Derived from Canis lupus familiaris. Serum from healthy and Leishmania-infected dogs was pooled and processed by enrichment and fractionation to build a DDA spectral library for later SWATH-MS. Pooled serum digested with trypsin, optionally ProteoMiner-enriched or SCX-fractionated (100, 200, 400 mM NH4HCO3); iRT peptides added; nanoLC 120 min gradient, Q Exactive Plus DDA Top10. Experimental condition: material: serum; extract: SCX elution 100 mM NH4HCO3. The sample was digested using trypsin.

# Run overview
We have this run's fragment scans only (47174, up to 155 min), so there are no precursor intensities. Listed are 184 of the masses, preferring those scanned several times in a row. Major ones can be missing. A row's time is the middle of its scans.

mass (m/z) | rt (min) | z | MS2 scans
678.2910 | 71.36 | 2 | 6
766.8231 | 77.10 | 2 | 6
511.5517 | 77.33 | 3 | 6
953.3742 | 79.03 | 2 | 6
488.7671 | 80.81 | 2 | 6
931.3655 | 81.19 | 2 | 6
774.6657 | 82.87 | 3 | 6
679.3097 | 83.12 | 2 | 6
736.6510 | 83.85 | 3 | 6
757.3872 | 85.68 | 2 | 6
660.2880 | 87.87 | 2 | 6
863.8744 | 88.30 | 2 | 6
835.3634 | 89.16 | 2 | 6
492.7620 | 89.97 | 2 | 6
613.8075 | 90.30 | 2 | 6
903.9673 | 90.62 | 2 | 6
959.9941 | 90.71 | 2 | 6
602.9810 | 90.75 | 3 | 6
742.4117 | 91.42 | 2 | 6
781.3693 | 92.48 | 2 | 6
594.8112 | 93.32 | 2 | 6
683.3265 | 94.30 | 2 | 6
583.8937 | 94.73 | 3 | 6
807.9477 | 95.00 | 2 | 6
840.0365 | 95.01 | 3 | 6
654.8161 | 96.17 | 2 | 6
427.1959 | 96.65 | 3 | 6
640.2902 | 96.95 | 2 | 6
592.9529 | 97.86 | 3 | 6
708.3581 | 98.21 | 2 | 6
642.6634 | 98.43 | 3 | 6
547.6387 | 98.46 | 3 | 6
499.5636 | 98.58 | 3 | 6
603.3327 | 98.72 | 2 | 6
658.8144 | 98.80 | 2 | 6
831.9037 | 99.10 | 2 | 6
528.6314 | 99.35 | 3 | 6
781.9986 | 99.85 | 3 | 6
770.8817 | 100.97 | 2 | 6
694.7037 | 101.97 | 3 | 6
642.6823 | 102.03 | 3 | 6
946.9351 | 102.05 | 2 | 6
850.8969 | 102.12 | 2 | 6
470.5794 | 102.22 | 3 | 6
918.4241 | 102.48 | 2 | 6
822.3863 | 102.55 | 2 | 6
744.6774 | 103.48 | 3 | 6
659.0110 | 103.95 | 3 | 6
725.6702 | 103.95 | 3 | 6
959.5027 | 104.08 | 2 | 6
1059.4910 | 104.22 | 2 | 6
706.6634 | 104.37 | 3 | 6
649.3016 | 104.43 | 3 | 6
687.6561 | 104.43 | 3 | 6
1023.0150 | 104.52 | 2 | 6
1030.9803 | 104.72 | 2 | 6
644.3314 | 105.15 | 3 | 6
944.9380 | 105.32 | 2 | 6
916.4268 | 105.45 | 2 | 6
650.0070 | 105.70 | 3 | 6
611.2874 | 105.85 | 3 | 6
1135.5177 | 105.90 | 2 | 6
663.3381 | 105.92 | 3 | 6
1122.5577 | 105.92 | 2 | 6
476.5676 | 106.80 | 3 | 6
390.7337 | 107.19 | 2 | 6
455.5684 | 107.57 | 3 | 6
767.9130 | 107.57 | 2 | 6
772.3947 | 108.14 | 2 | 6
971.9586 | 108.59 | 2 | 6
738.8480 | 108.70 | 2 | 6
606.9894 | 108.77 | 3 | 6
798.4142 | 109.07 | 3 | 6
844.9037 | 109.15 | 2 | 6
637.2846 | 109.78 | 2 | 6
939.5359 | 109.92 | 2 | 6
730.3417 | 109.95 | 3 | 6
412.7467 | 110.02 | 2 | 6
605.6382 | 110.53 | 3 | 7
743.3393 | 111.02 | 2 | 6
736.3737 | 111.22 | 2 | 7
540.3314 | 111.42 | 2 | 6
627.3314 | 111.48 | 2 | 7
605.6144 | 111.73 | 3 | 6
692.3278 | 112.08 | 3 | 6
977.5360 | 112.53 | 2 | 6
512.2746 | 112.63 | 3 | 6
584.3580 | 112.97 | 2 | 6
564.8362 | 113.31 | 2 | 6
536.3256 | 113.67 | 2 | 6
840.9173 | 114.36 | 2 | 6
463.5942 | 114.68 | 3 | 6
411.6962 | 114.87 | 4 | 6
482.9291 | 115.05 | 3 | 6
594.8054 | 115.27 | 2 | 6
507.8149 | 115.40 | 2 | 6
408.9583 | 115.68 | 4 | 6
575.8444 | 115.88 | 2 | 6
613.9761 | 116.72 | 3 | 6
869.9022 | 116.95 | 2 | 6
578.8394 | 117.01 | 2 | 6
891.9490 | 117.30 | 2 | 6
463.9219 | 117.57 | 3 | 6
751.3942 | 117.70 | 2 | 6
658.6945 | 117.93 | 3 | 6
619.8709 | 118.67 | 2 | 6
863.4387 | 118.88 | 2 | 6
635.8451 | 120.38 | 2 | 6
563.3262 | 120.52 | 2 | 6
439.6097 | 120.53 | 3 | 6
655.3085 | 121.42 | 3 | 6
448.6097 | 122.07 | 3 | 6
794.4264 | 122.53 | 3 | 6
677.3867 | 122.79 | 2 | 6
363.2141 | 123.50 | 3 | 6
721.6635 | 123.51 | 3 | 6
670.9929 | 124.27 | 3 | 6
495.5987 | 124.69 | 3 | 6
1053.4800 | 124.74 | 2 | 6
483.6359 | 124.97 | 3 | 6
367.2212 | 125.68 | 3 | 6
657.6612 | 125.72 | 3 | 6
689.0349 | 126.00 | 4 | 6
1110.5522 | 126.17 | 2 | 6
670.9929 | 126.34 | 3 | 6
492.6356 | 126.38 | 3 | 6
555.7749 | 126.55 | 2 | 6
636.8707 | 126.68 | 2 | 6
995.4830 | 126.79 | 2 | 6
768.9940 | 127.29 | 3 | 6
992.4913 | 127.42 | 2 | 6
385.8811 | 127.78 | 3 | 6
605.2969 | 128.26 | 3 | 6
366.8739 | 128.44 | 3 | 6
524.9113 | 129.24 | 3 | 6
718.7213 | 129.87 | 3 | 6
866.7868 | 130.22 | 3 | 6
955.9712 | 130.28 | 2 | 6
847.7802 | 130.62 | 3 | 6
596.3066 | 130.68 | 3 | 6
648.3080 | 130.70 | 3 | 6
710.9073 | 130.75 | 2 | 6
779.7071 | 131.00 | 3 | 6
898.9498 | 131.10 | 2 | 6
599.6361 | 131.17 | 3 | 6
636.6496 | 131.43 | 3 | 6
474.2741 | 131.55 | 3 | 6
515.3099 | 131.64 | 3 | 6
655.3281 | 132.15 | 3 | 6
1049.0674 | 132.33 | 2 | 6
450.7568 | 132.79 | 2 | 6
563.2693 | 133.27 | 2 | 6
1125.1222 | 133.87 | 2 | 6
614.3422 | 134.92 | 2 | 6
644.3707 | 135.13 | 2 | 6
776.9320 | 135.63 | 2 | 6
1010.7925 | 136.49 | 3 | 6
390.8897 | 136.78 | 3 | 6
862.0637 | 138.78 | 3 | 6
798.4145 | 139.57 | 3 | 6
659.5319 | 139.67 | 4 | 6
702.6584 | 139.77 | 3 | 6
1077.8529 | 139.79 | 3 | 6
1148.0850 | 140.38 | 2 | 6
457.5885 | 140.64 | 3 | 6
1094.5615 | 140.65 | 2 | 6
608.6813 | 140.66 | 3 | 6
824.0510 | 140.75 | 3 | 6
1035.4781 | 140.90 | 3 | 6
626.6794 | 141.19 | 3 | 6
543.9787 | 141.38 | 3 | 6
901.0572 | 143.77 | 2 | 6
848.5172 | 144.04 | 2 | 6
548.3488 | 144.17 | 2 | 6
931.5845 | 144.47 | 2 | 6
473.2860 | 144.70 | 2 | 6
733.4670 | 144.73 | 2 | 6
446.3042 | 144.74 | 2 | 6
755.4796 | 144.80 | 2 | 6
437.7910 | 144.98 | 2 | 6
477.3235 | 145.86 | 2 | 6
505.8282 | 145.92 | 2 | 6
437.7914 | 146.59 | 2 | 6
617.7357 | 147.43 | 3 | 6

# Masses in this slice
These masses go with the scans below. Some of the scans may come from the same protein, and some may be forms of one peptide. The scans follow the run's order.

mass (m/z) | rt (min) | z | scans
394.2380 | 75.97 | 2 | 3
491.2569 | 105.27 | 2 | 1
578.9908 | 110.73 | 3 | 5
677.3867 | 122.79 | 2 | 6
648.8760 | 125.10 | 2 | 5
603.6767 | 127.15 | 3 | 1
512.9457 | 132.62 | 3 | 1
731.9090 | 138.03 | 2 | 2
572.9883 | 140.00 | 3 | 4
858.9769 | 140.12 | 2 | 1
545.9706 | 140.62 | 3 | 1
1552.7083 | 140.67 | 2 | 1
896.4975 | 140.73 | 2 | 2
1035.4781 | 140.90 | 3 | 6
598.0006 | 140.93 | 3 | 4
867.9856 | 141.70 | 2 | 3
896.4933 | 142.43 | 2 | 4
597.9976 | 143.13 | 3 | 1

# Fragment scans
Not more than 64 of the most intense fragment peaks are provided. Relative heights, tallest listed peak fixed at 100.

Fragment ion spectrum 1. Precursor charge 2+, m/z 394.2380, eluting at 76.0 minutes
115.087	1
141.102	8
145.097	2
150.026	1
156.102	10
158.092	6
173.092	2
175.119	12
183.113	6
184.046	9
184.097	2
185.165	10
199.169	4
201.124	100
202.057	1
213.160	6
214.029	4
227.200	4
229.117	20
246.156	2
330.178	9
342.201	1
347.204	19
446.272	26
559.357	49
Interpreted peaks:
  175.119 y1+
  246.156 y2+
  347.204 y3+
  446.272 y4+
  559.357 y5+
  229.117 b2+
  342.201 b3+
  158.092 y1-NH3+
  330.178 y3-NH3+
  201.124 a2+
  145.097 int. TA-CO
  173.092 int. TA
  185.165 int. LV-CO
  213.160 int. LV
Interpretation: DILVTAR - 99%
Source protein: Ig-like domain-containing protein (A0A8I3P2N6)

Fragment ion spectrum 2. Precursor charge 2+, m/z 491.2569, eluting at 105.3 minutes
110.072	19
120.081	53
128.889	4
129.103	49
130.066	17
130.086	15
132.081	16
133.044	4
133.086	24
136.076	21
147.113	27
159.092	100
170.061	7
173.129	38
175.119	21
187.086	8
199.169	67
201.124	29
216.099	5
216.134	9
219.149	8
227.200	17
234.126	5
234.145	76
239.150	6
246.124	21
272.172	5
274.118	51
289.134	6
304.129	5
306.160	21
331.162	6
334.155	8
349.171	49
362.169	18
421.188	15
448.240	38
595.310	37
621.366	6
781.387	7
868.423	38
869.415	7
Interpreted peaks:
  147.113 y1+
  234.145 y2+
  349.171 y3+
  448.240 y4+
  595.310 y5+
  781.387 y6+
  868.423 y7+
  201.124 b2+
  129.103 y1-H2O+
  130.086 y1-NH3+
  216.134 y2-H2O+
  331.162 y3-H2O+
  173.129 a2+
  246.124 int. SW-CO
  274.118 int. SW
  306.160 int. WF-CO
  334.155 int. WF
  362.169 int. FVD
  421.188 int. SWF
  120.081 immonium F
  159.092 immonium W
Interpretation: ISWFVDSK - 99%
Source protein: Ig-like domain-containing protein (A0A8I3P2N6)

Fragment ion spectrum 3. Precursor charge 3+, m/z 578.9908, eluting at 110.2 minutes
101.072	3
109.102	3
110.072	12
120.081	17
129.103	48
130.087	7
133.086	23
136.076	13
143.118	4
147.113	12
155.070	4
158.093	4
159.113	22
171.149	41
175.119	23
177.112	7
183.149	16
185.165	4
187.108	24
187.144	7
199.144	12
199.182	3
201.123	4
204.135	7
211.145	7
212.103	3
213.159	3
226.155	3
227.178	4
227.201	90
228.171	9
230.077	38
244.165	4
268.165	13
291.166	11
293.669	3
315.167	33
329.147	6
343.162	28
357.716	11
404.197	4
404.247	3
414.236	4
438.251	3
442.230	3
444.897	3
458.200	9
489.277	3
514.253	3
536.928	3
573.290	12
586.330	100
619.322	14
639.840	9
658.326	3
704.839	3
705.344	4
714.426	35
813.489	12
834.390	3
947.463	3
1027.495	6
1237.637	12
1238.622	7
Interpreted peaks:
  147.113 y1+
  204.135 y2+
  291.166 y3+
  404.247 y4+
  1027.495 y9+
  514.253 y9++
  1237.637 y11+
  619.322 y11++
  199.144 b2+
  129.103 y1-H2O+
  130.087 y1-NH3+
  187.108 y2-NH3+
  268.165 b3-H2O+
  171.149 a2+
  101.072 immonium Q
  110.072 immonium H
Interpretation: VVSVLPIGHQDWLSGK - 99%
Source protein: Ig-like domain-containing protein (A0A8I3P2N6)

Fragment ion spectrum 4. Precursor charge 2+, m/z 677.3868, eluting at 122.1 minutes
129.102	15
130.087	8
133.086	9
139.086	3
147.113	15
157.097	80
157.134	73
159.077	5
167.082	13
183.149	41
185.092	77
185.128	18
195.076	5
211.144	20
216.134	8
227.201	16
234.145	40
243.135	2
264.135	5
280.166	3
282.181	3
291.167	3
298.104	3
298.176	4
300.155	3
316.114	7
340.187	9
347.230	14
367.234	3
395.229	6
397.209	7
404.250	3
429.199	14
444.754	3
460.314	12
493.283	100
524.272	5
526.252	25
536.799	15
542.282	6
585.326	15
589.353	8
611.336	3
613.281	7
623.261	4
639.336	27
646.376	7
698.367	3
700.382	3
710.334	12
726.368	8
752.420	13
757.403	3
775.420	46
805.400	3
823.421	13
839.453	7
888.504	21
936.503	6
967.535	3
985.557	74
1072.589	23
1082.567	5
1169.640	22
Interpreted peaks:
  147.113 y1+
  234.145 y2+
  347.230 y3+
  460.314 y4+
  646.376 y5+
  775.420 y6+
  888.504 y7+
  444.754 y7++
  985.557 y8+
  493.283 y8++
  1072.589 y9+
  536.799 y9++
  1169.640 y10+
  585.326 y10++
  185.128 b2+
  282.181 b3+
  129.102 y1-H2O+
  130.087 y1-NH3+
  216.134 y2-H2O+
  757.403 y6-H2O+
  157.134 a2+
  157.097 int. PS-CO
  167.082 int. PS-H2O
  183.149 int. LP-CO
  185.092 int. PS
  211.144 int. LP
  243.135 int. IE
  280.166 int. LPS-H2O
  298.104 int. EE(cam)-H2O
  298.176 int. LPS
  300.155 int. E(cam)I
  316.114 int. EE(cam)
  340.187 int. PIE
  395.229 int. LPSP
  429.199 int. IEE(cam)
  524.272 int. PSPIE
  526.252 int. PIEE(cam)
  542.282 int. IEE(cam)I
  639.336 int. PIEE(cam)I
  710.334 int. PSPIEE(cam)
  752.420 int. PIEE(cam)II
Interpretation: ALPSPIEE(cam)IISK - 45%; ALPSPIE(cam)EIISK - 30%
Source protein: Ig-like domain-containing protein (A0A8I3P2N6), if the peptide is right

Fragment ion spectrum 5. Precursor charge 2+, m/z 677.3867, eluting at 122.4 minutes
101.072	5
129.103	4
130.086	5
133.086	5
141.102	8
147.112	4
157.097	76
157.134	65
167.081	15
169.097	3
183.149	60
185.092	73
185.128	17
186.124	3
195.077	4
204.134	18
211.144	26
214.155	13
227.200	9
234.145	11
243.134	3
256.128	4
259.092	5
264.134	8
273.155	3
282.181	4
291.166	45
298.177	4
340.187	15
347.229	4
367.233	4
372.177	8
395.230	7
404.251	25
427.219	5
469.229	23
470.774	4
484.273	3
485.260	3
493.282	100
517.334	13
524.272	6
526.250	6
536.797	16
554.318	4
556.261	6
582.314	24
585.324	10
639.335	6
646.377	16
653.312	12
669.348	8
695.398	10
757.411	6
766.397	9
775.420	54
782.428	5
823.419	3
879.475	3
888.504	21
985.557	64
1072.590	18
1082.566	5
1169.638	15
Interpreted peaks:
  204.134 y1+
  291.166 y2+
  404.251 y3+
  517.334 y4+
  646.377 y5+
  775.420 y6+
  888.504 y7+
  985.557 y8+
  493.282 y8++
  1072.590 y9+
  536.797 y9++
  1169.638 y10+
  585.324 y10++
  185.128 b2+
  282.181 b3+
  186.124 y1-H2O+
  273.155 y2-H2O+
  757.411 y6-H2O+
  484.273 y8-H2O++
  157.134 a2+
  157.097 int. PS-CO
  167.081 int. PS-H2O
  183.149 int. LP-CO
  185.092 int. PS
  211.144 int. LP
  243.134 int. IE
  259.092 int. EE
  298.177 int. LPS
  340.187 int. PIE
  372.177 int. IEE
  395.230 int. LPSP
  427.219 int. SPIE
  469.229 int. PIEE
  485.260 int. IEEI
  524.272 int. PSPIE
  582.314 int. PIEEI
  653.312 int. PSPIEE
  695.398 int. PIEEII
Interpretation: ALPSPIEEIISK(cam) - 25%
Source protein: Ig-like domain-containing protein (A0A8I3P2N6), if the peptide is right

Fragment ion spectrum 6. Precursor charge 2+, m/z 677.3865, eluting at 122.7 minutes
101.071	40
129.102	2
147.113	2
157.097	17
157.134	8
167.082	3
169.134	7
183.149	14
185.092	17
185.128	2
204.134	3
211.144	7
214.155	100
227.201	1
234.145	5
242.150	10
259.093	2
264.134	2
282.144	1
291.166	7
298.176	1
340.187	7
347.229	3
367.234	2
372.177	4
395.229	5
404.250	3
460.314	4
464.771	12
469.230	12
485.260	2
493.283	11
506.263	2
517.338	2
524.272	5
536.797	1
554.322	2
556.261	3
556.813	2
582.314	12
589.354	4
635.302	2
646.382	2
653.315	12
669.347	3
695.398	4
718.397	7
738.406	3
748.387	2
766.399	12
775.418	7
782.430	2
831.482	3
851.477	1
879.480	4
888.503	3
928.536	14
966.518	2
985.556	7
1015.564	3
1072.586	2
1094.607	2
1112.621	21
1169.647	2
Interpreted peaks:
  147.113 y1+
  234.145 y2+
  347.229 y3+
  460.314 y4+
  589.354 y5+
  718.397 y6+
  831.482 y7+
  928.536 y8+
  464.771 y8++
  1015.564 y9+
  1112.621 y10+
  556.813 y10++
  242.150 b2+
  129.102 y1-H2O+
  1094.607 y10-H2O+
  101.071 a1+
  214.155 a2+
  157.097 int. PS-CO
  167.082 int. PS-H2O
  183.149 int. LP-CO
  185.092 int. PS
  211.144 int. LP
  259.093 int. EE
  264.134 int. PSP-H2O
  282.144 int. PSP
  298.176 int. LPS
  340.187 int. PIE
  372.177 int. IEE
  395.229 int. LPSP
  469.230 int. PIEE
  485.260 int. IEEI
  524.272 int. PSPIE
  582.314 int. PIEEI
  653.315 int. PSPIEE
  695.398 int. PIEEII
Interpretation: (cam)-ALPSPIEEIISK - 40%
Source protein: Ig-like domain-containing protein (A0A8I3P2N6), if the peptide is right

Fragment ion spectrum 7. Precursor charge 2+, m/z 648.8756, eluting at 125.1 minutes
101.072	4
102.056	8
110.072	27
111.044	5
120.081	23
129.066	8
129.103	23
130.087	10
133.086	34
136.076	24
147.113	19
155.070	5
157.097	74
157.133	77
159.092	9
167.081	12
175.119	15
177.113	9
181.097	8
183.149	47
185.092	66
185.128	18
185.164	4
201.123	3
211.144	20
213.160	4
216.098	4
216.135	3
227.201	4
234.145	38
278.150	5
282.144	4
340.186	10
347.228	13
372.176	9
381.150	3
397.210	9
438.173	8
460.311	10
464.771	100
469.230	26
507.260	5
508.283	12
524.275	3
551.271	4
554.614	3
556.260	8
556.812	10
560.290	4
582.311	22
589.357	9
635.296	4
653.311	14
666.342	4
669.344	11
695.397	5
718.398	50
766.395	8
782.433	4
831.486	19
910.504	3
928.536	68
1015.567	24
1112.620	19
Interpreted peaks:
  147.113 y1+
  234.145 y2+
  347.228 y3+
  460.311 y4+
  589.357 y5+
  718.398 y6+
  831.486 y7+
  928.536 y8+
  464.771 y8++
  1015.567 y9+
  508.283 y9++
  1112.620 y10+
  556.812 y10++
  185.128 b2+
  129.103 y1-H2O+
  130.087 y1-NH3+
  216.135 y2-H2O+
  157.133 a2+
  157.097 int. PS-CO
  167.081 int. PS-H2O
  183.149 int. LP-CO
  185.092 int. PS
  201.123 int. IS
  211.144 int. LP
  282.144 int. PSP
  340.186 int. PIE
  372.176 int. IEE
  469.230 int. PIEE
  524.275 int. PSPIE
  582.311 int. PIEEI
  653.311 int. PSPIEE
  695.397 int. PIEEII
  102.056 immonium E
Interpretation: ALPSPIEEIISK - 99%
Source protein: Ig-like domain-containing protein (A0A8I3P2N6)

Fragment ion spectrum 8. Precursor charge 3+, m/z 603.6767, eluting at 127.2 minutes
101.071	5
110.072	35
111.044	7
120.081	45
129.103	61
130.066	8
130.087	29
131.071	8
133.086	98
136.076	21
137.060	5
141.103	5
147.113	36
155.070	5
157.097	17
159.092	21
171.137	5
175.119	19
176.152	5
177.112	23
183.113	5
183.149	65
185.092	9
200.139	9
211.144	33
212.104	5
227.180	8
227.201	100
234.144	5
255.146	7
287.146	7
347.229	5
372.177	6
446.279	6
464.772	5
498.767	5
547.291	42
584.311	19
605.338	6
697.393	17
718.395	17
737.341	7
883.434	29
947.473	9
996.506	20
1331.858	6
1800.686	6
Compared with scan 7, the neutral mass is about 512.27 Da heavier. The peaks in common include scan 7's y1+, y2+, y3+, y6+ and y8++. Moved by the same mass: scan 7's b2+ to 697.393 (b6+ here).
Interpreted peaks:
  147.113 y1+
  234.144 y2+
  347.229 y3+
  718.395 y6+
  464.772 y8++
  157.097 b1+
  584.311 b5+
  697.393 b6+
  130.087 y1-NH3+
  129.103 a1+
  372.177 int. IEE
Interpretation: (cam)-VNNKALPSPIEEIISK - 90%
Source protein: Ig-like domain-containing protein (A0A8I3P2N6)

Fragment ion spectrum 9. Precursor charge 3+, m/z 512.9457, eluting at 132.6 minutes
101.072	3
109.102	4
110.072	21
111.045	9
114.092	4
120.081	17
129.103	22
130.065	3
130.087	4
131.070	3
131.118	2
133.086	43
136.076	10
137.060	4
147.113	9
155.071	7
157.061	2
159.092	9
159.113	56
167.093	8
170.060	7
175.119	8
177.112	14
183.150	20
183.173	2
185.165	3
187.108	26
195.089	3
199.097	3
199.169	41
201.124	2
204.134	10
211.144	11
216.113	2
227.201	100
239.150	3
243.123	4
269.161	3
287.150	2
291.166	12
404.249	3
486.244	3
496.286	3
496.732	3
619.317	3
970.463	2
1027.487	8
Compared with scan 3, this peptide measures about 198.14 Da lighter. Shared peaks include that scan's y1+, y2+, y3+, y4+, y9+ and y11++.
Interpreted peaks:
  147.113 y1+
  204.134 y2+
  291.166 y3+
  404.249 y4+
  970.463 y8+
  1027.487 y9+
  619.317 y11++
  187.108 b2+
  129.103 y1-H2O+
  130.087 y1-NH3+
  287.150 y5-NH3++
  159.113 a2+
  101.072 immonium Q
  110.072 immonium H
  159.092 immonium W
Interpretation: SVLPIGHQDWLSGK - 99%
Source protein: Ig-like domain-containing protein (A0A8I3P2N6)

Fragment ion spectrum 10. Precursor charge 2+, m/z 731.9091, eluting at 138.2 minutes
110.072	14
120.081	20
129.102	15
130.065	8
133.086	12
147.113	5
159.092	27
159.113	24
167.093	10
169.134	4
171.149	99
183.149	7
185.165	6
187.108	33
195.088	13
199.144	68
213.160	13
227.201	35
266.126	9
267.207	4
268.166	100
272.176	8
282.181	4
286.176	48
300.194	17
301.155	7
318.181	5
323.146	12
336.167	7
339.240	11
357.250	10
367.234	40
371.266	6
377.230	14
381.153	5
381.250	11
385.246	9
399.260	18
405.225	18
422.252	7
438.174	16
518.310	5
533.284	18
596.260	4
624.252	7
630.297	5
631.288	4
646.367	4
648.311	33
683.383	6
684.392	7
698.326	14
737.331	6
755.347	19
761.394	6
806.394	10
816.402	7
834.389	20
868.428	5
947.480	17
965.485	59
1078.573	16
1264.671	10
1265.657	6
Relative to scan 3, the neutral mass is about 272.15 Da lighter. The peaks in common include that scan's b2+. Shifted by that mass: scan 3's y9+ to 755.347 (y6+ here), y11+ to 965.485 (y8+ here).
Interpreted peaks:
  318.181 y2+
  698.326 y5+
  755.347 y6+
  868.428 y7+
  965.485 y8+
  1078.573 y9+
  1264.671 y11+
  199.144 b2+
  286.176 b3+
  385.246 b4+
  737.331 y6-H2O+
  947.480 y8-H2O+
  268.166 b3-H2O+
  367.234 b4-H2O+
  171.149 a2+
  357.250 a4+
  159.113 int. VS-CO
  167.093 int. GH-CO
  185.165 int. VL-CO
  187.108 int. VS
  195.088 int. GH
  213.160 int. VL
  266.126 int. HQ
  282.181 int. SVL-H2O
  300.194 int. SVL
  323.146 int. GHQ
  381.153 int. HQD
  381.250 int. LPIG
  399.260 int. VSVL
  405.225 int. PIGH
  438.174 int. GHQD
  533.284 int. PIGHQ
  648.311 int. PIGHQD
  110.072 immonium H
  159.092 immonium W
Interpretation: VVSVLPIGHQDWL - 99%
Source protein: Ig-like domain-containing protein (A0A8I3P2N6)

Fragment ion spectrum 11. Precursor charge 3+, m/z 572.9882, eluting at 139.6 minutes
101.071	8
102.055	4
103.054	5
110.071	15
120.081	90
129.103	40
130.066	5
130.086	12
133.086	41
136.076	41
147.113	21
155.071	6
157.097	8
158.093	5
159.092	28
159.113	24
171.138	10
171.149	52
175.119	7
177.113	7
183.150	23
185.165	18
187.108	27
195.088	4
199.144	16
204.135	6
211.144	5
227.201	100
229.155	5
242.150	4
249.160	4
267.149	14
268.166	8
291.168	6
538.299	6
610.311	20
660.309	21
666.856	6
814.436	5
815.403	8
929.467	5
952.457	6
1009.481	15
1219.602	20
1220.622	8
Compared with scan 3, the neutral mass is about 18.01 Da lighter. Shared peaks include that scan's b2+, y1+, y2+ and y3+. Moved by the same mass, divided by the ion's charge: that scan's y9+ to 1009.481, y11++ to 610.311.
Interpreted peaks:
  147.113 y1+
  204.135 y2+
  291.168 y3+
  815.403 y7+
  952.457 y8+
  1009.481 y9+
  1219.602 y11+
  610.311 y11++
  666.856 y12++
  199.144 b2+
  129.103 y1-H2O+
  130.086 y1-NH3+
  187.108 y2-NH3+
  268.166 b3-H2O+
  171.149 a2+
  101.071 immonium Q
  110.071 immonium H
  159.092 immonium W
Interpretation: VVSVLPIGHQD(-h2o)WLSGK - 80%
Source protein: Ig-like domain-containing protein (A0A8I3P2N6), if the peptide is right

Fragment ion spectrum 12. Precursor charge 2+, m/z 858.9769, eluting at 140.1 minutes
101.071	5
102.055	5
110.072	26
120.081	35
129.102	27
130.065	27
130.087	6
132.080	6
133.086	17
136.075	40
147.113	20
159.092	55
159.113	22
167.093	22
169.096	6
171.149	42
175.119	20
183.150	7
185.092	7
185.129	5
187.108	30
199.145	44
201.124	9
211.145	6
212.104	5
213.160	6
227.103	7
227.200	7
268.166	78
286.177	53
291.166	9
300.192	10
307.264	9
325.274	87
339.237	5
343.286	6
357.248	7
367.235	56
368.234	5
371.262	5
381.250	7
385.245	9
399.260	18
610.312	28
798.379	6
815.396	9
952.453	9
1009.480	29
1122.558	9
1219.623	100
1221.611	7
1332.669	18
Relative to scan 3, this peptide measures about 18.01 Da lighter. Shared peaks include scan 3's b2+, y1+ and y3+. Shifted by that mass, divided by the ion's charge: that scan's y9+ to 1009.480, y11+ to 1219.623, y11++ to 610.312.
Interpreted peaks:
  147.113 y1+
  291.166 y3+
  815.396 y7+
  952.453 y8+
  1009.480 y9+
  1122.558 y10+
  1219.623 y11+
  610.312 y11++
  199.145 b2+
  286.177 b3+
  385.245 b4+
  129.102 y1-H2O+
  130.087 y1-NH3+
  187.108 y2-NH3+
  798.379 y7-NH3+
  268.166 b3-H2O+
  367.235 b4-H2O+
  171.149 a2+
  357.248 a4+
  183.150 int. LP-CO
  201.124 int. LS
  211.145 int. LP
  213.160 int. VL
  300.192 int. SVL
  381.250 int. LPIG
  399.260 int. VSVL
  101.071 immonium Q
  110.072 immonium H
  159.092 immonium W
Interpretation: VVSVLPIGHQD(-h2o)WLSGK - 80%
Source protein: Ig-like domain-containing protein (A0A8I3P2N6), if the peptide is right

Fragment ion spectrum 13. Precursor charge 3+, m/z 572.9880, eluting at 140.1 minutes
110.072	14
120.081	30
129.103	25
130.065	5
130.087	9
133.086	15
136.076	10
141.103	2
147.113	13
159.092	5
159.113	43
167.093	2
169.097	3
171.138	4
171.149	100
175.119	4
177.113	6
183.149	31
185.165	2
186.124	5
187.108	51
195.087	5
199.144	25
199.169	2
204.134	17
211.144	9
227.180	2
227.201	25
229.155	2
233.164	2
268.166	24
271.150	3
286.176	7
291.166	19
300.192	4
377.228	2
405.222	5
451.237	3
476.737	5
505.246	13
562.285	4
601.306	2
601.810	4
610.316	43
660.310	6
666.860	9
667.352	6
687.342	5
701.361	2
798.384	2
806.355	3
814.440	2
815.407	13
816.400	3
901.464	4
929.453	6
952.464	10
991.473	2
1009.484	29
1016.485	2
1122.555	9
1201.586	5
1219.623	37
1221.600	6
Against scan 3, the neutral mass is about 18.01 Da lighter. The peaks in common include scan 3's b2+, y1+, y2+ and y3+. Moved by the same mass, divided by the ion's charge: that scan's y9+ to 1009.484, y9++ to 505.246, y11+ to 1219.623, y11++ to 610.316.
Interpreted peaks:
  147.113 y1+
  204.134 y2+
  291.166 y3+
  687.342 y6+
  815.407 y7+
  952.464 y8+
  476.737 y8++
  1009.484 y9+
  505.246 y9++
  1219.623 y11+
  610.316 y11++
  666.860 y12++
  199.144 b2+
  286.176 b3+
  129.103 y1-H2O+
  130.087 y1-NH3+
  186.124 y2-H2O+
  187.108 y2-NH3+
  798.384 y7-NH3+
  991.473 y9-H2O+
  601.306 y11-H2O++
  268.166 b3-H2O+
  171.149 a2+
  167.093 int. GH-CO
  183.149 int. LP-CO
  195.087 int. GH
  211.144 int. LP
  300.192 int. SVL
  405.222 int. PIGH
  110.072 immonium H
  159.092 immonium W
Interpretation: VVSVLPIGHQD(-h2o)WLSGK - 85%
Source protein: Ig-like domain-containing protein (A0A8I3P2N6)

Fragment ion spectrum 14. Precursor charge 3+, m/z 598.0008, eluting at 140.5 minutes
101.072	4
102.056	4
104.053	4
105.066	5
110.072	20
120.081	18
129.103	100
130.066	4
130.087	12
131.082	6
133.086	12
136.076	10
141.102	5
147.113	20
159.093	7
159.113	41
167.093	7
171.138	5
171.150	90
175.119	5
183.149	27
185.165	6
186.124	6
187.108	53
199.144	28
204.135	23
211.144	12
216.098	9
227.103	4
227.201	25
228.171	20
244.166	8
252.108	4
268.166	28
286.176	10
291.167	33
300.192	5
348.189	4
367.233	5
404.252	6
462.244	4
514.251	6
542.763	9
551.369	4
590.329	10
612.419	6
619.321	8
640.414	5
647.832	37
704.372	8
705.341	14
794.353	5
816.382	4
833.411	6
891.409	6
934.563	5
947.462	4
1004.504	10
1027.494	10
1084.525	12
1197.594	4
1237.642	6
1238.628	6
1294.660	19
Against scan 3, this peptide measures about 57.03 Da heavier. Recurring here: that scan's b2+, y1+, y2+, y3+ and y4+. Moved by the same mass, divided by the ion's charge: scan 3's y9+ to 1084.525, y9++ to 542.763, y11+ to 1294.660, y11++ to 647.832.
Interpreted peaks:
  147.113 y1+
  204.135 y2+
  291.167 y3+
  404.252 y4+
  590.329 y5+
  833.411 y7+
  1027.494 y8+
  514.251 y8++
  1084.525 y9+
  542.763 y9++
  1197.594 y10+
  1294.660 y11+
  647.832 y11++
  704.372 y12++
  199.144 b2+
  286.176 b3+
  129.103 y1-H2O+
  130.087 y1-NH3+
  186.124 y2-H2O+
  187.108 y2-NH3+
  816.382 y7-NH3+
  268.166 b3-H2O+
  367.233 b4-H2O+
  171.150 a2+
  183.149 int. LP-CO
  211.144 int. LP
  252.108 int. GH(cam)
  300.192 int. SVL
  462.244 int. PIGH(cam)
  101.072 immonium Q
  110.072 immonium H
  159.093 immonium W
Interpretation: VVSVLPIGH(cam)QDWLSGK - 90%
Source protein: Ig-like domain-containing protein (A0A8I3P2N6)

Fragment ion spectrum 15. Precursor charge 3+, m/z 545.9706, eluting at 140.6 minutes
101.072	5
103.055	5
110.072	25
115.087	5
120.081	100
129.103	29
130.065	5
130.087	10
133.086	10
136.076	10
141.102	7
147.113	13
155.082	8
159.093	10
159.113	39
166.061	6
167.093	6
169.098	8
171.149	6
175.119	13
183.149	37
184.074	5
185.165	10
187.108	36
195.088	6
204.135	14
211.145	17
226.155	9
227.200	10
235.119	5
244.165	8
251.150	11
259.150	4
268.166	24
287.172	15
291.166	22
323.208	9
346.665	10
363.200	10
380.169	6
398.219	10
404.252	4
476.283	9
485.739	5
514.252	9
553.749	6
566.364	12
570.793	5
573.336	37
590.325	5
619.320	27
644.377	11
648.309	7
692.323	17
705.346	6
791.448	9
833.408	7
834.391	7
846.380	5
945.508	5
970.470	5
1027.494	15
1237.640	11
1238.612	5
Compared with scan 3, this peptide measures about 99.06 Da lighter. Recurring here: that scan's y1+, y2+, y3+, y4+, y9+, y9++, y11+ and y11++.
Interpreted peaks:
  147.113 y1+
  204.135 y2+
  291.166 y3+
  404.252 y4+
  590.325 y5+
  833.408 y7+
  970.470 y8+
  485.739 y8++
  1027.494 y9+
  514.252 y9++
  570.793 y10++
  1237.640 y11+
  619.320 y11++
  187.108 b2+
  129.103 y1-H2O+
  130.087 y1-NH3+
  169.098 b2-H2O+
  268.166 b3-H2O+
  159.113 a2+
  648.309 int. PIGHQD
  101.072 immonium Q
  110.072 immonium H
  159.093 immonium W
Interpretation: VSVLPIGHQDWLSGK - 90%
Source protein: Ig-like domain-containing protein (A0A8I3P2N6)

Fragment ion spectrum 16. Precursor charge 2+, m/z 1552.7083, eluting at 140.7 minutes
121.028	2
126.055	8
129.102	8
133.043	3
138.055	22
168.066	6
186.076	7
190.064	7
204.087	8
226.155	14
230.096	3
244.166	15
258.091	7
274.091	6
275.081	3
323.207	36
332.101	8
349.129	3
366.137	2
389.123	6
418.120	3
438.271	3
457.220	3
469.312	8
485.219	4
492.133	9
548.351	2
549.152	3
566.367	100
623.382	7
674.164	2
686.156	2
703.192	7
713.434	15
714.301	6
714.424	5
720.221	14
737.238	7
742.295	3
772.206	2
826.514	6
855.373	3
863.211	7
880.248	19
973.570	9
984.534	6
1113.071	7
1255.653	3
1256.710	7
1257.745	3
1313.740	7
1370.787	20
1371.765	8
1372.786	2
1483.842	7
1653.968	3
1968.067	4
Interpreted peaks:
  244.166 y2+
  469.312 y4+
  566.367 y5+
  713.434 y6+
  826.514 y7+
  973.570 y8+
  1313.740 y12+
  1370.787 y13+
  1483.842 y14+
  1653.968 y16+
  1968.067 y19+
  984.534 y19++
  1113.071 y21++
  332.101 b2+
  492.133 b3+
  720.221 b5+
  880.248 b6+
  129.102 y1-H2O+
  226.155 y2-H2O+
  703.192 b5-NH3+
  863.211 b6-NH3+
  190.064 a1+
  230.096 int. C(cam)P-CO
  258.091 int. C(cam)P
  275.081 int. NC(cam)
  323.207 int. PPK
  389.123 int. NC(cam)N
  418.120 int. C(cam)PC(cam)
  485.219 int. PGC(cam)GL
  549.152 int. C(cam)NNC(cam)
  133.043 immonium C(cam)
Interpretation: (cam)-C(cam)NC(cam)NNC(cam)PC(cam)PGC(cam)GLLGGPSVFIFPPKPK - 70%
Source protein: Ig-like domain-containing protein (A0A8I3P2N6), if the peptide is right

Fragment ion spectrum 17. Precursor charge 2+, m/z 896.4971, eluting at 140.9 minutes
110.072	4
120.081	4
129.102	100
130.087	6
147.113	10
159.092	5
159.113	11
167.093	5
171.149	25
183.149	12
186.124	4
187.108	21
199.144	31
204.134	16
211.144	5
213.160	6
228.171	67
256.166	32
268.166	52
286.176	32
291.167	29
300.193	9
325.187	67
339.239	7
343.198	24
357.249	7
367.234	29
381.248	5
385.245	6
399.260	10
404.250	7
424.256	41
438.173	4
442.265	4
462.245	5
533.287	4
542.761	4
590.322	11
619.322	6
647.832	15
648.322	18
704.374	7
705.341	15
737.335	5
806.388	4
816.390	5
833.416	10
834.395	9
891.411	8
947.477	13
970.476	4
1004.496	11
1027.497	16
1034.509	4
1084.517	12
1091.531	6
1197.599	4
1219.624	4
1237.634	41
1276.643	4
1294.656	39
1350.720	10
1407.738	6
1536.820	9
Interpreted peaks: none made
Interpretation: no peptide assigned

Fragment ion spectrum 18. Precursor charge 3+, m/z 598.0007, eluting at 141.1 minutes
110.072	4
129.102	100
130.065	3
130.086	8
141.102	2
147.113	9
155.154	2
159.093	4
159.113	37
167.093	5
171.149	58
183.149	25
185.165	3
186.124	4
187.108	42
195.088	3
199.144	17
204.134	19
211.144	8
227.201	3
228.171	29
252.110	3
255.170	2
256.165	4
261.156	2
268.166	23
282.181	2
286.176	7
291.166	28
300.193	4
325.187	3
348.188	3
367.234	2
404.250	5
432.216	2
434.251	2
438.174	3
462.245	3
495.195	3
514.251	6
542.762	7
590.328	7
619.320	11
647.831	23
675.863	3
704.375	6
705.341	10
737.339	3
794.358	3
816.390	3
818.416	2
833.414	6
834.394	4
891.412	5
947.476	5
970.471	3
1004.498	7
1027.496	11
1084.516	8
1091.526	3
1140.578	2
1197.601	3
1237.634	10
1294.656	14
The same precursor as scan 14. Recurring here: scan 14's y8+, y8++, y9+, y9++, y10+, y11+, y11++ and y12++.
Interpreted peaks:
  147.113 y1+
  204.134 y2+
  291.166 y3+
  404.250 y4+
  590.328 y5+
  833.414 y7+
  1027.496 y8+
  514.251 y8++
  1084.516 y9+
  542.762 y9++
  1197.601 y10+
  1294.656 y11+
  647.831 y11++
  704.375 y12++
  199.144 b2+
  286.176 b3+
  129.102 y1-H2O+
  130.086 y1-NH3+
  186.124 y2-H2O+
  187.108 y2-NH3+
  816.390 y7-NH3+
  268.166 b3-H2O+
  367.234 b4-H2O+
  171.149 a2+
  183.149 int. LP-CO
  211.144 int. LP
  252.110 int. GH(cam)
  282.181 int. SVL-H2O
  300.193 int. SVL
  438.174 int. H(cam)QD
  462.245 int. PIGH(cam)
  495.195 int. GH(cam)QD
  110.072 immonium H
  159.093 immonium W
Interpretation: VVSVLPIGH(cam)QDWLSGK - 75%
Source protein: Ig-like domain-containing protein (A0A8I3P2N6), if the peptide is right

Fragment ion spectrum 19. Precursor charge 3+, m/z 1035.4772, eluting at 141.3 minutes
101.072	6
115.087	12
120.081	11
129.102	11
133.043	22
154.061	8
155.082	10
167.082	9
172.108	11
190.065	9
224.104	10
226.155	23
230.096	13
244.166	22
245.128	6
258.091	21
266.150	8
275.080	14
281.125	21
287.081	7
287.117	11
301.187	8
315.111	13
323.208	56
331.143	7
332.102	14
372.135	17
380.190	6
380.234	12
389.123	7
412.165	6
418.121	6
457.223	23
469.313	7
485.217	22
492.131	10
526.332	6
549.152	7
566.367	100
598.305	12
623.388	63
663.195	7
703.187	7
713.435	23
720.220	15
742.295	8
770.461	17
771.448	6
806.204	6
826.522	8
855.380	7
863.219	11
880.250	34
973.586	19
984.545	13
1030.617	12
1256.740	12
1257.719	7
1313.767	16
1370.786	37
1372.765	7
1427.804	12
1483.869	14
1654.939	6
Interpreted peaks:
  244.166 y2+
  469.313 y4+
  566.367 y5+
  713.435 y6+
  826.522 y7+
  973.586 y8+
  1256.740 y11+
  1313.767 y12+
  1370.786 y13+
  1483.869 y14+
  984.545 y19++
  332.102 b2+
  492.131 b3+
  720.220 b5+
  880.250 b6+
  129.102 y1-H2O+
  226.155 y2-H2O+
  703.187 b5-NH3+
  863.219 b6-NH3+
  190.065 a1+
  275.080 int. GC(cam)G
  315.111 int. C(cam)PG
  323.208 int. PPK
  331.143 int. C(cam)GL
  372.135 int. NC(cam)P
  389.123 int. NC(cam)N
  412.165 int. PC(cam)PG
  418.121 int. C(cam)PC(cam)
  485.217 int. PGC(cam)GL
  549.152 int. C(cam)NNC(cam)
  598.305 int. PGC(cam)GLL
  120.081 immonium F
  133.043 immonium C(cam)
Interpretation: (cam)-C(cam)NC(cam)NNC(cam)PC(cam)PGC(cam)GLLGGPSVFIFPPKPK - 70%
Source protein: Ig-like domain-containing protein (A0A8I3P2N6), if the peptide is right

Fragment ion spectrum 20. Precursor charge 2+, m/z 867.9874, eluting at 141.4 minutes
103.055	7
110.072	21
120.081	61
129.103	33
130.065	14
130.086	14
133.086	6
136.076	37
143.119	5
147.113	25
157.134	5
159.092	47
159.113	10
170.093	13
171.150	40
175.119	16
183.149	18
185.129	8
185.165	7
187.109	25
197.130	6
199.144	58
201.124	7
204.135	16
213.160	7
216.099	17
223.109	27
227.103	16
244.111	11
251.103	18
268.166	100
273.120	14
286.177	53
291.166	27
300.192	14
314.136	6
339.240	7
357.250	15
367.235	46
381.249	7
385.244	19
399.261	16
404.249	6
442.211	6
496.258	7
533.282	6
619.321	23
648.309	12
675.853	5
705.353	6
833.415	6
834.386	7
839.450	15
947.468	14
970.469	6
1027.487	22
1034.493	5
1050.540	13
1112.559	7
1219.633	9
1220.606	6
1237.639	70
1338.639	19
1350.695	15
Same neutral mass as scan 3, in a different charge state, but 31 min later. Shared peaks include scan 3's b2+, y1+, y2+, y3+, y4+, y9+, y11+ and y11++.
Interpreted peaks:
  147.113 y1+
  204.135 y2+
  291.166 y3+
  404.249 y4+
  705.353 y6+
  833.415 y7+
  970.469 y8+
  1027.487 y9+
  1237.639 y11+
  619.321 y11++
  1350.695 y12+
  675.853 y12++
  199.144 b2+
  286.177 b3+
  385.244 b4+
  129.103 y1-H2O+
  130.086 y1-NH3+
  187.109 y2-NH3+
  1219.633 y11-H2O+
  1220.606 y11-NH3+
  268.166 b3-H2O+
  367.235 b4-H2O+
  171.150 a2+
  357.250 a4+
  185.165 int. VL-CO
  201.124 int. LS
  213.160 int. VL
  300.192 int. SVL
  381.249 int. LPIG
  399.261 int. VSVL
  533.282 int. PIGHQ
  648.309 int. PIGHQD
  110.072 immonium H
  159.092 immonium W
Interpretation: VVSVLPIGHQDWLSGK - 90%
Source protein: Ig-like domain-containing protein (A0A8I3P2N6)

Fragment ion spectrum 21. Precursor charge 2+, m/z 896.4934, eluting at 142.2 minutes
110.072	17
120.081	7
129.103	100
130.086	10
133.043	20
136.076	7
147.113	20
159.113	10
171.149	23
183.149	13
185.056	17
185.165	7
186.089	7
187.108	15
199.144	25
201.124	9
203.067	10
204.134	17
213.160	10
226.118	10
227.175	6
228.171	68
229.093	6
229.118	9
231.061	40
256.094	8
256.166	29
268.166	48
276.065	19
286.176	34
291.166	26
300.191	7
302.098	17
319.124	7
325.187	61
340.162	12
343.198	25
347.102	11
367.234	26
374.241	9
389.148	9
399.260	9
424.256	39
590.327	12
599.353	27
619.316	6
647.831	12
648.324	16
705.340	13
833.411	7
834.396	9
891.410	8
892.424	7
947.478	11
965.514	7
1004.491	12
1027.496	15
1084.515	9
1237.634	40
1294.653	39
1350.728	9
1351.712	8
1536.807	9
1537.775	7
The same neutral mass as scan 14, in a different charge state, but 2 min later. A modification may sit on another residue here, which would move the fragments between the two sites. Recurring here: that scan's y1+, y2+, y3+, y5+ and y7+.
Interpreted peaks:
  147.113 y1+
  204.134 y2+
  291.166 y3+
  590.327 y5+
  833.411 y7+
  1027.496 y9+
  1237.634 y11+
  619.316 y11++
  1350.728 y12+
  1536.807 y14+
  256.166 b2+
  343.198 b3+
  130.086 y1-NH3+
  187.108 y2-NH3+
  325.187 b3-H2O+
  424.256 b4-H2O+
  129.103 a1+
  228.171 a2+
  185.165 int. VL-CO
  201.124 int. LS
  213.160 int. VL
  268.166 int. PIG
  286.176 int. VSV
  300.191 int. SVL
  399.260 int. VSVL
  110.072 immonium H
Interpretation: (cam)-VVSVLPIGHQDWLSGK - 60%; VVSVLPIGH(cam)QDWLSGK - 15%
Source protein: Ig-like domain-containing protein (A0A8I3P2N6), if the peptide is right

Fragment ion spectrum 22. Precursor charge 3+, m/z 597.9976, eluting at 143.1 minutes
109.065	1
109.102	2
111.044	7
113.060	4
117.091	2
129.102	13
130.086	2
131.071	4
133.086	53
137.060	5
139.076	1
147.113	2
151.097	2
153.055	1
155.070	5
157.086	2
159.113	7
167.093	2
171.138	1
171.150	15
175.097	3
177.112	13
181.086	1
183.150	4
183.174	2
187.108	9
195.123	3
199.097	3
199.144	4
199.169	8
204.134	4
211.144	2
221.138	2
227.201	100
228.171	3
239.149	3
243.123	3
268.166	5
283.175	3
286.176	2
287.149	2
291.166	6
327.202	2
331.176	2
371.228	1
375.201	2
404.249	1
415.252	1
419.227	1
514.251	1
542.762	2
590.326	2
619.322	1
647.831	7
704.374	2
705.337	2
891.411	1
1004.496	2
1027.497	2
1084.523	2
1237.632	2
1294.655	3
Same precursor as scan 14, but 3 min later. The peaks in common include scan 14's y5+, y8+, y8++, y9+, y9++, y11+, y11++ and y12++.
Interpreted peaks:
  147.113 y1+
  204.134 y2+
  291.166 y3+
  404.249 y4+
  590.326 y5+
  1027.497 y8+
  514.251 y8++
  1084.523 y9+
  542.762 y9++
  1294.655 y11+
  647.831 y11++
  704.374 y12++
  199.144 b2+
  286.176 b3+
  129.102 y1-H2O+
  130.086 y1-NH3+
  187.108 y2-NH3+
  268.166 b3-H2O+
  171.150 a2+
Interpretation: VVSVLPIGH(cam)QDWLSGK - 60%; VVSVLPIGHQD(cam)WLSGK - 15%
Source protein: Ig-like domain-containing protein (A0A8I3P2N6), if the peptide is right

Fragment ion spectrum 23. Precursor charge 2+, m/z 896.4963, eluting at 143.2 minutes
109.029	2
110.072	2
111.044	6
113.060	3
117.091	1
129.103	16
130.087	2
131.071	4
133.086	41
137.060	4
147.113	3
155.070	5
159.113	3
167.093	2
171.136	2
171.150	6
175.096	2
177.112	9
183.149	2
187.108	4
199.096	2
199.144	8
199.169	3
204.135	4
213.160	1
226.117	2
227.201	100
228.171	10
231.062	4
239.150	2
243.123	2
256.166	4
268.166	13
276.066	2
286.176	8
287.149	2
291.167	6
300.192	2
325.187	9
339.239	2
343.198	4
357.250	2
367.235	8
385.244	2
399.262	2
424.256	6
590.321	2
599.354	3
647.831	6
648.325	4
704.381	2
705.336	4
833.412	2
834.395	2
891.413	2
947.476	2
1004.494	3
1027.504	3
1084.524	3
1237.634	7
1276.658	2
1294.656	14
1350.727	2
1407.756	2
Same neutral mass as scan 14, at another charge, but 3 min later. The peaks in common include scan 14's y3+, y5+, y7+, y8+, y9+, y11+, y11++ and y12++.
Interpreted peaks:
  147.113 y1+
  204.135 y2+
  291.167 y3+
  590.321 y5+
  833.412 y7+
  1027.504 y8+
  1084.524 y9+
  1294.656 y11+
  647.831 y11++
  1407.756 y12+
  704.381 y12++
  199.144 b2+
  286.176 b3+
  385.244 b4+
  129.103 y1-H2O+
  130.087 y1-NH3+
  187.108 y2-NH3+
  1276.658 y11-H2O+
  268.166 b3-H2O+
  367.235 b4-H2O+
  171.150 a2+
  357.250 a4+
  300.192 int. SVL
  399.262 int. VSVL
  705.336 int. PIGH(cam)QD
  110.072 immonium H
Interpretation: VVSVLPIGH(cam)QDWLSGK - 85%
Source protein: Ig-like domain-containing protein (A0A8I3P2N6)

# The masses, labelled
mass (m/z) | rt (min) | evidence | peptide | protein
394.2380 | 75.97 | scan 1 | DILVTAR | Ig-like domain-containing protein (A0A8I3P2N6)
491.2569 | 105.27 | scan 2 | ISWFVDSK | Ig-like domain-containing protein (A0A8I3P2N6)
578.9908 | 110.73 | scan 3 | VVSVLPIGHQDWLSGK | Ig-like domain-containing protein (A0A8I3P2N6)
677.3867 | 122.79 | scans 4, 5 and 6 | ALPSPIEE(cam)IISK (only a guess) | Ig-like domain-containing protein (A0A8I3P2N6), if the peptide is right
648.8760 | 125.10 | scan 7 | ALPSPIEEIISK | Ig-like domain-containing protein (A0A8I3P2N6)
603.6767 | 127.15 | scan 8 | (cam)-VNNKALPSPIEEIISK | Ig-like domain-containing protein (A0A8I3P2N6)
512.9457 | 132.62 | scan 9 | SVLPIGHQDWLSGK | Ig-like domain-containing protein (A0A8I3P2N6)
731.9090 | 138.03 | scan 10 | VVSVLPIGHQDWL | Ig-like domain-containing protein (A0A8I3P2N6)
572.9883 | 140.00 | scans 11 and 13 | VVSVLPIGHQD(-h2o)WLSGK | Ig-like domain-containing protein (A0A8I3P2N6)
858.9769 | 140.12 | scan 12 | VVSVLPIGHQD(-h2o)WLSGK (uncertain) | Ig-like domain-containing protein (A0A8I3P2N6), if the peptide is right
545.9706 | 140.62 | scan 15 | VSVLPIGHQDWLSGK | Ig-like domain-containing protein (A0A8I3P2N6)
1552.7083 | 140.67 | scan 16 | (cam)-C(cam)NC(cam)NNC(cam)PC(cam)PGC(cam)GLLGGPSVFIFPPKPK (uncertain) | Ig-like domain-containing protein (A0A8I3P2N6), if the peptide is right
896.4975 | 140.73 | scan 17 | unassigned | -
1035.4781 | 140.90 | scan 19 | (cam)-C(cam)NC(cam)NNC(cam)PC(cam)PGC(cam)GLLGGPSVFIFPPKPK (uncertain) | Ig-like domain-containing protein (A0A8I3P2N6), if the peptide is right
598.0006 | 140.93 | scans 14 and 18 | VVSVLPIGH(cam)QDWLSGK | Ig-like domain-containing protein (A0A8I3P2N6)
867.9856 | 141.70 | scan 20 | VVSVLPIGHQDWLSGK | Ig-like domain-containing protein (A0A8I3P2N6)
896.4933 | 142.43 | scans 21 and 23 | VVSVLPIGH(cam)QDWLSGK | Ig-like domain-containing protein (A0A8I3P2N6)
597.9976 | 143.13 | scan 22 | VVSVLPIGH(cam)QDWLSGK (uncertain) | Ig-like domain-containing protein (A0A8I3P2N6), if the peptide is right

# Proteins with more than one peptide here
- Scans 1, 2, 3, 7, 8, 9, 10, 13, 14, 15, 20 and 23: 8 peptides of Ig-like domain-containing protein (A0A8I3P2N6). These scans cover residues 272-278, 298-305, 325-340 and 346-361 of its 472 residues. Scans 4, 5, 6, 11, 12, 16, 18, 19, 21 and 22 may belong here too.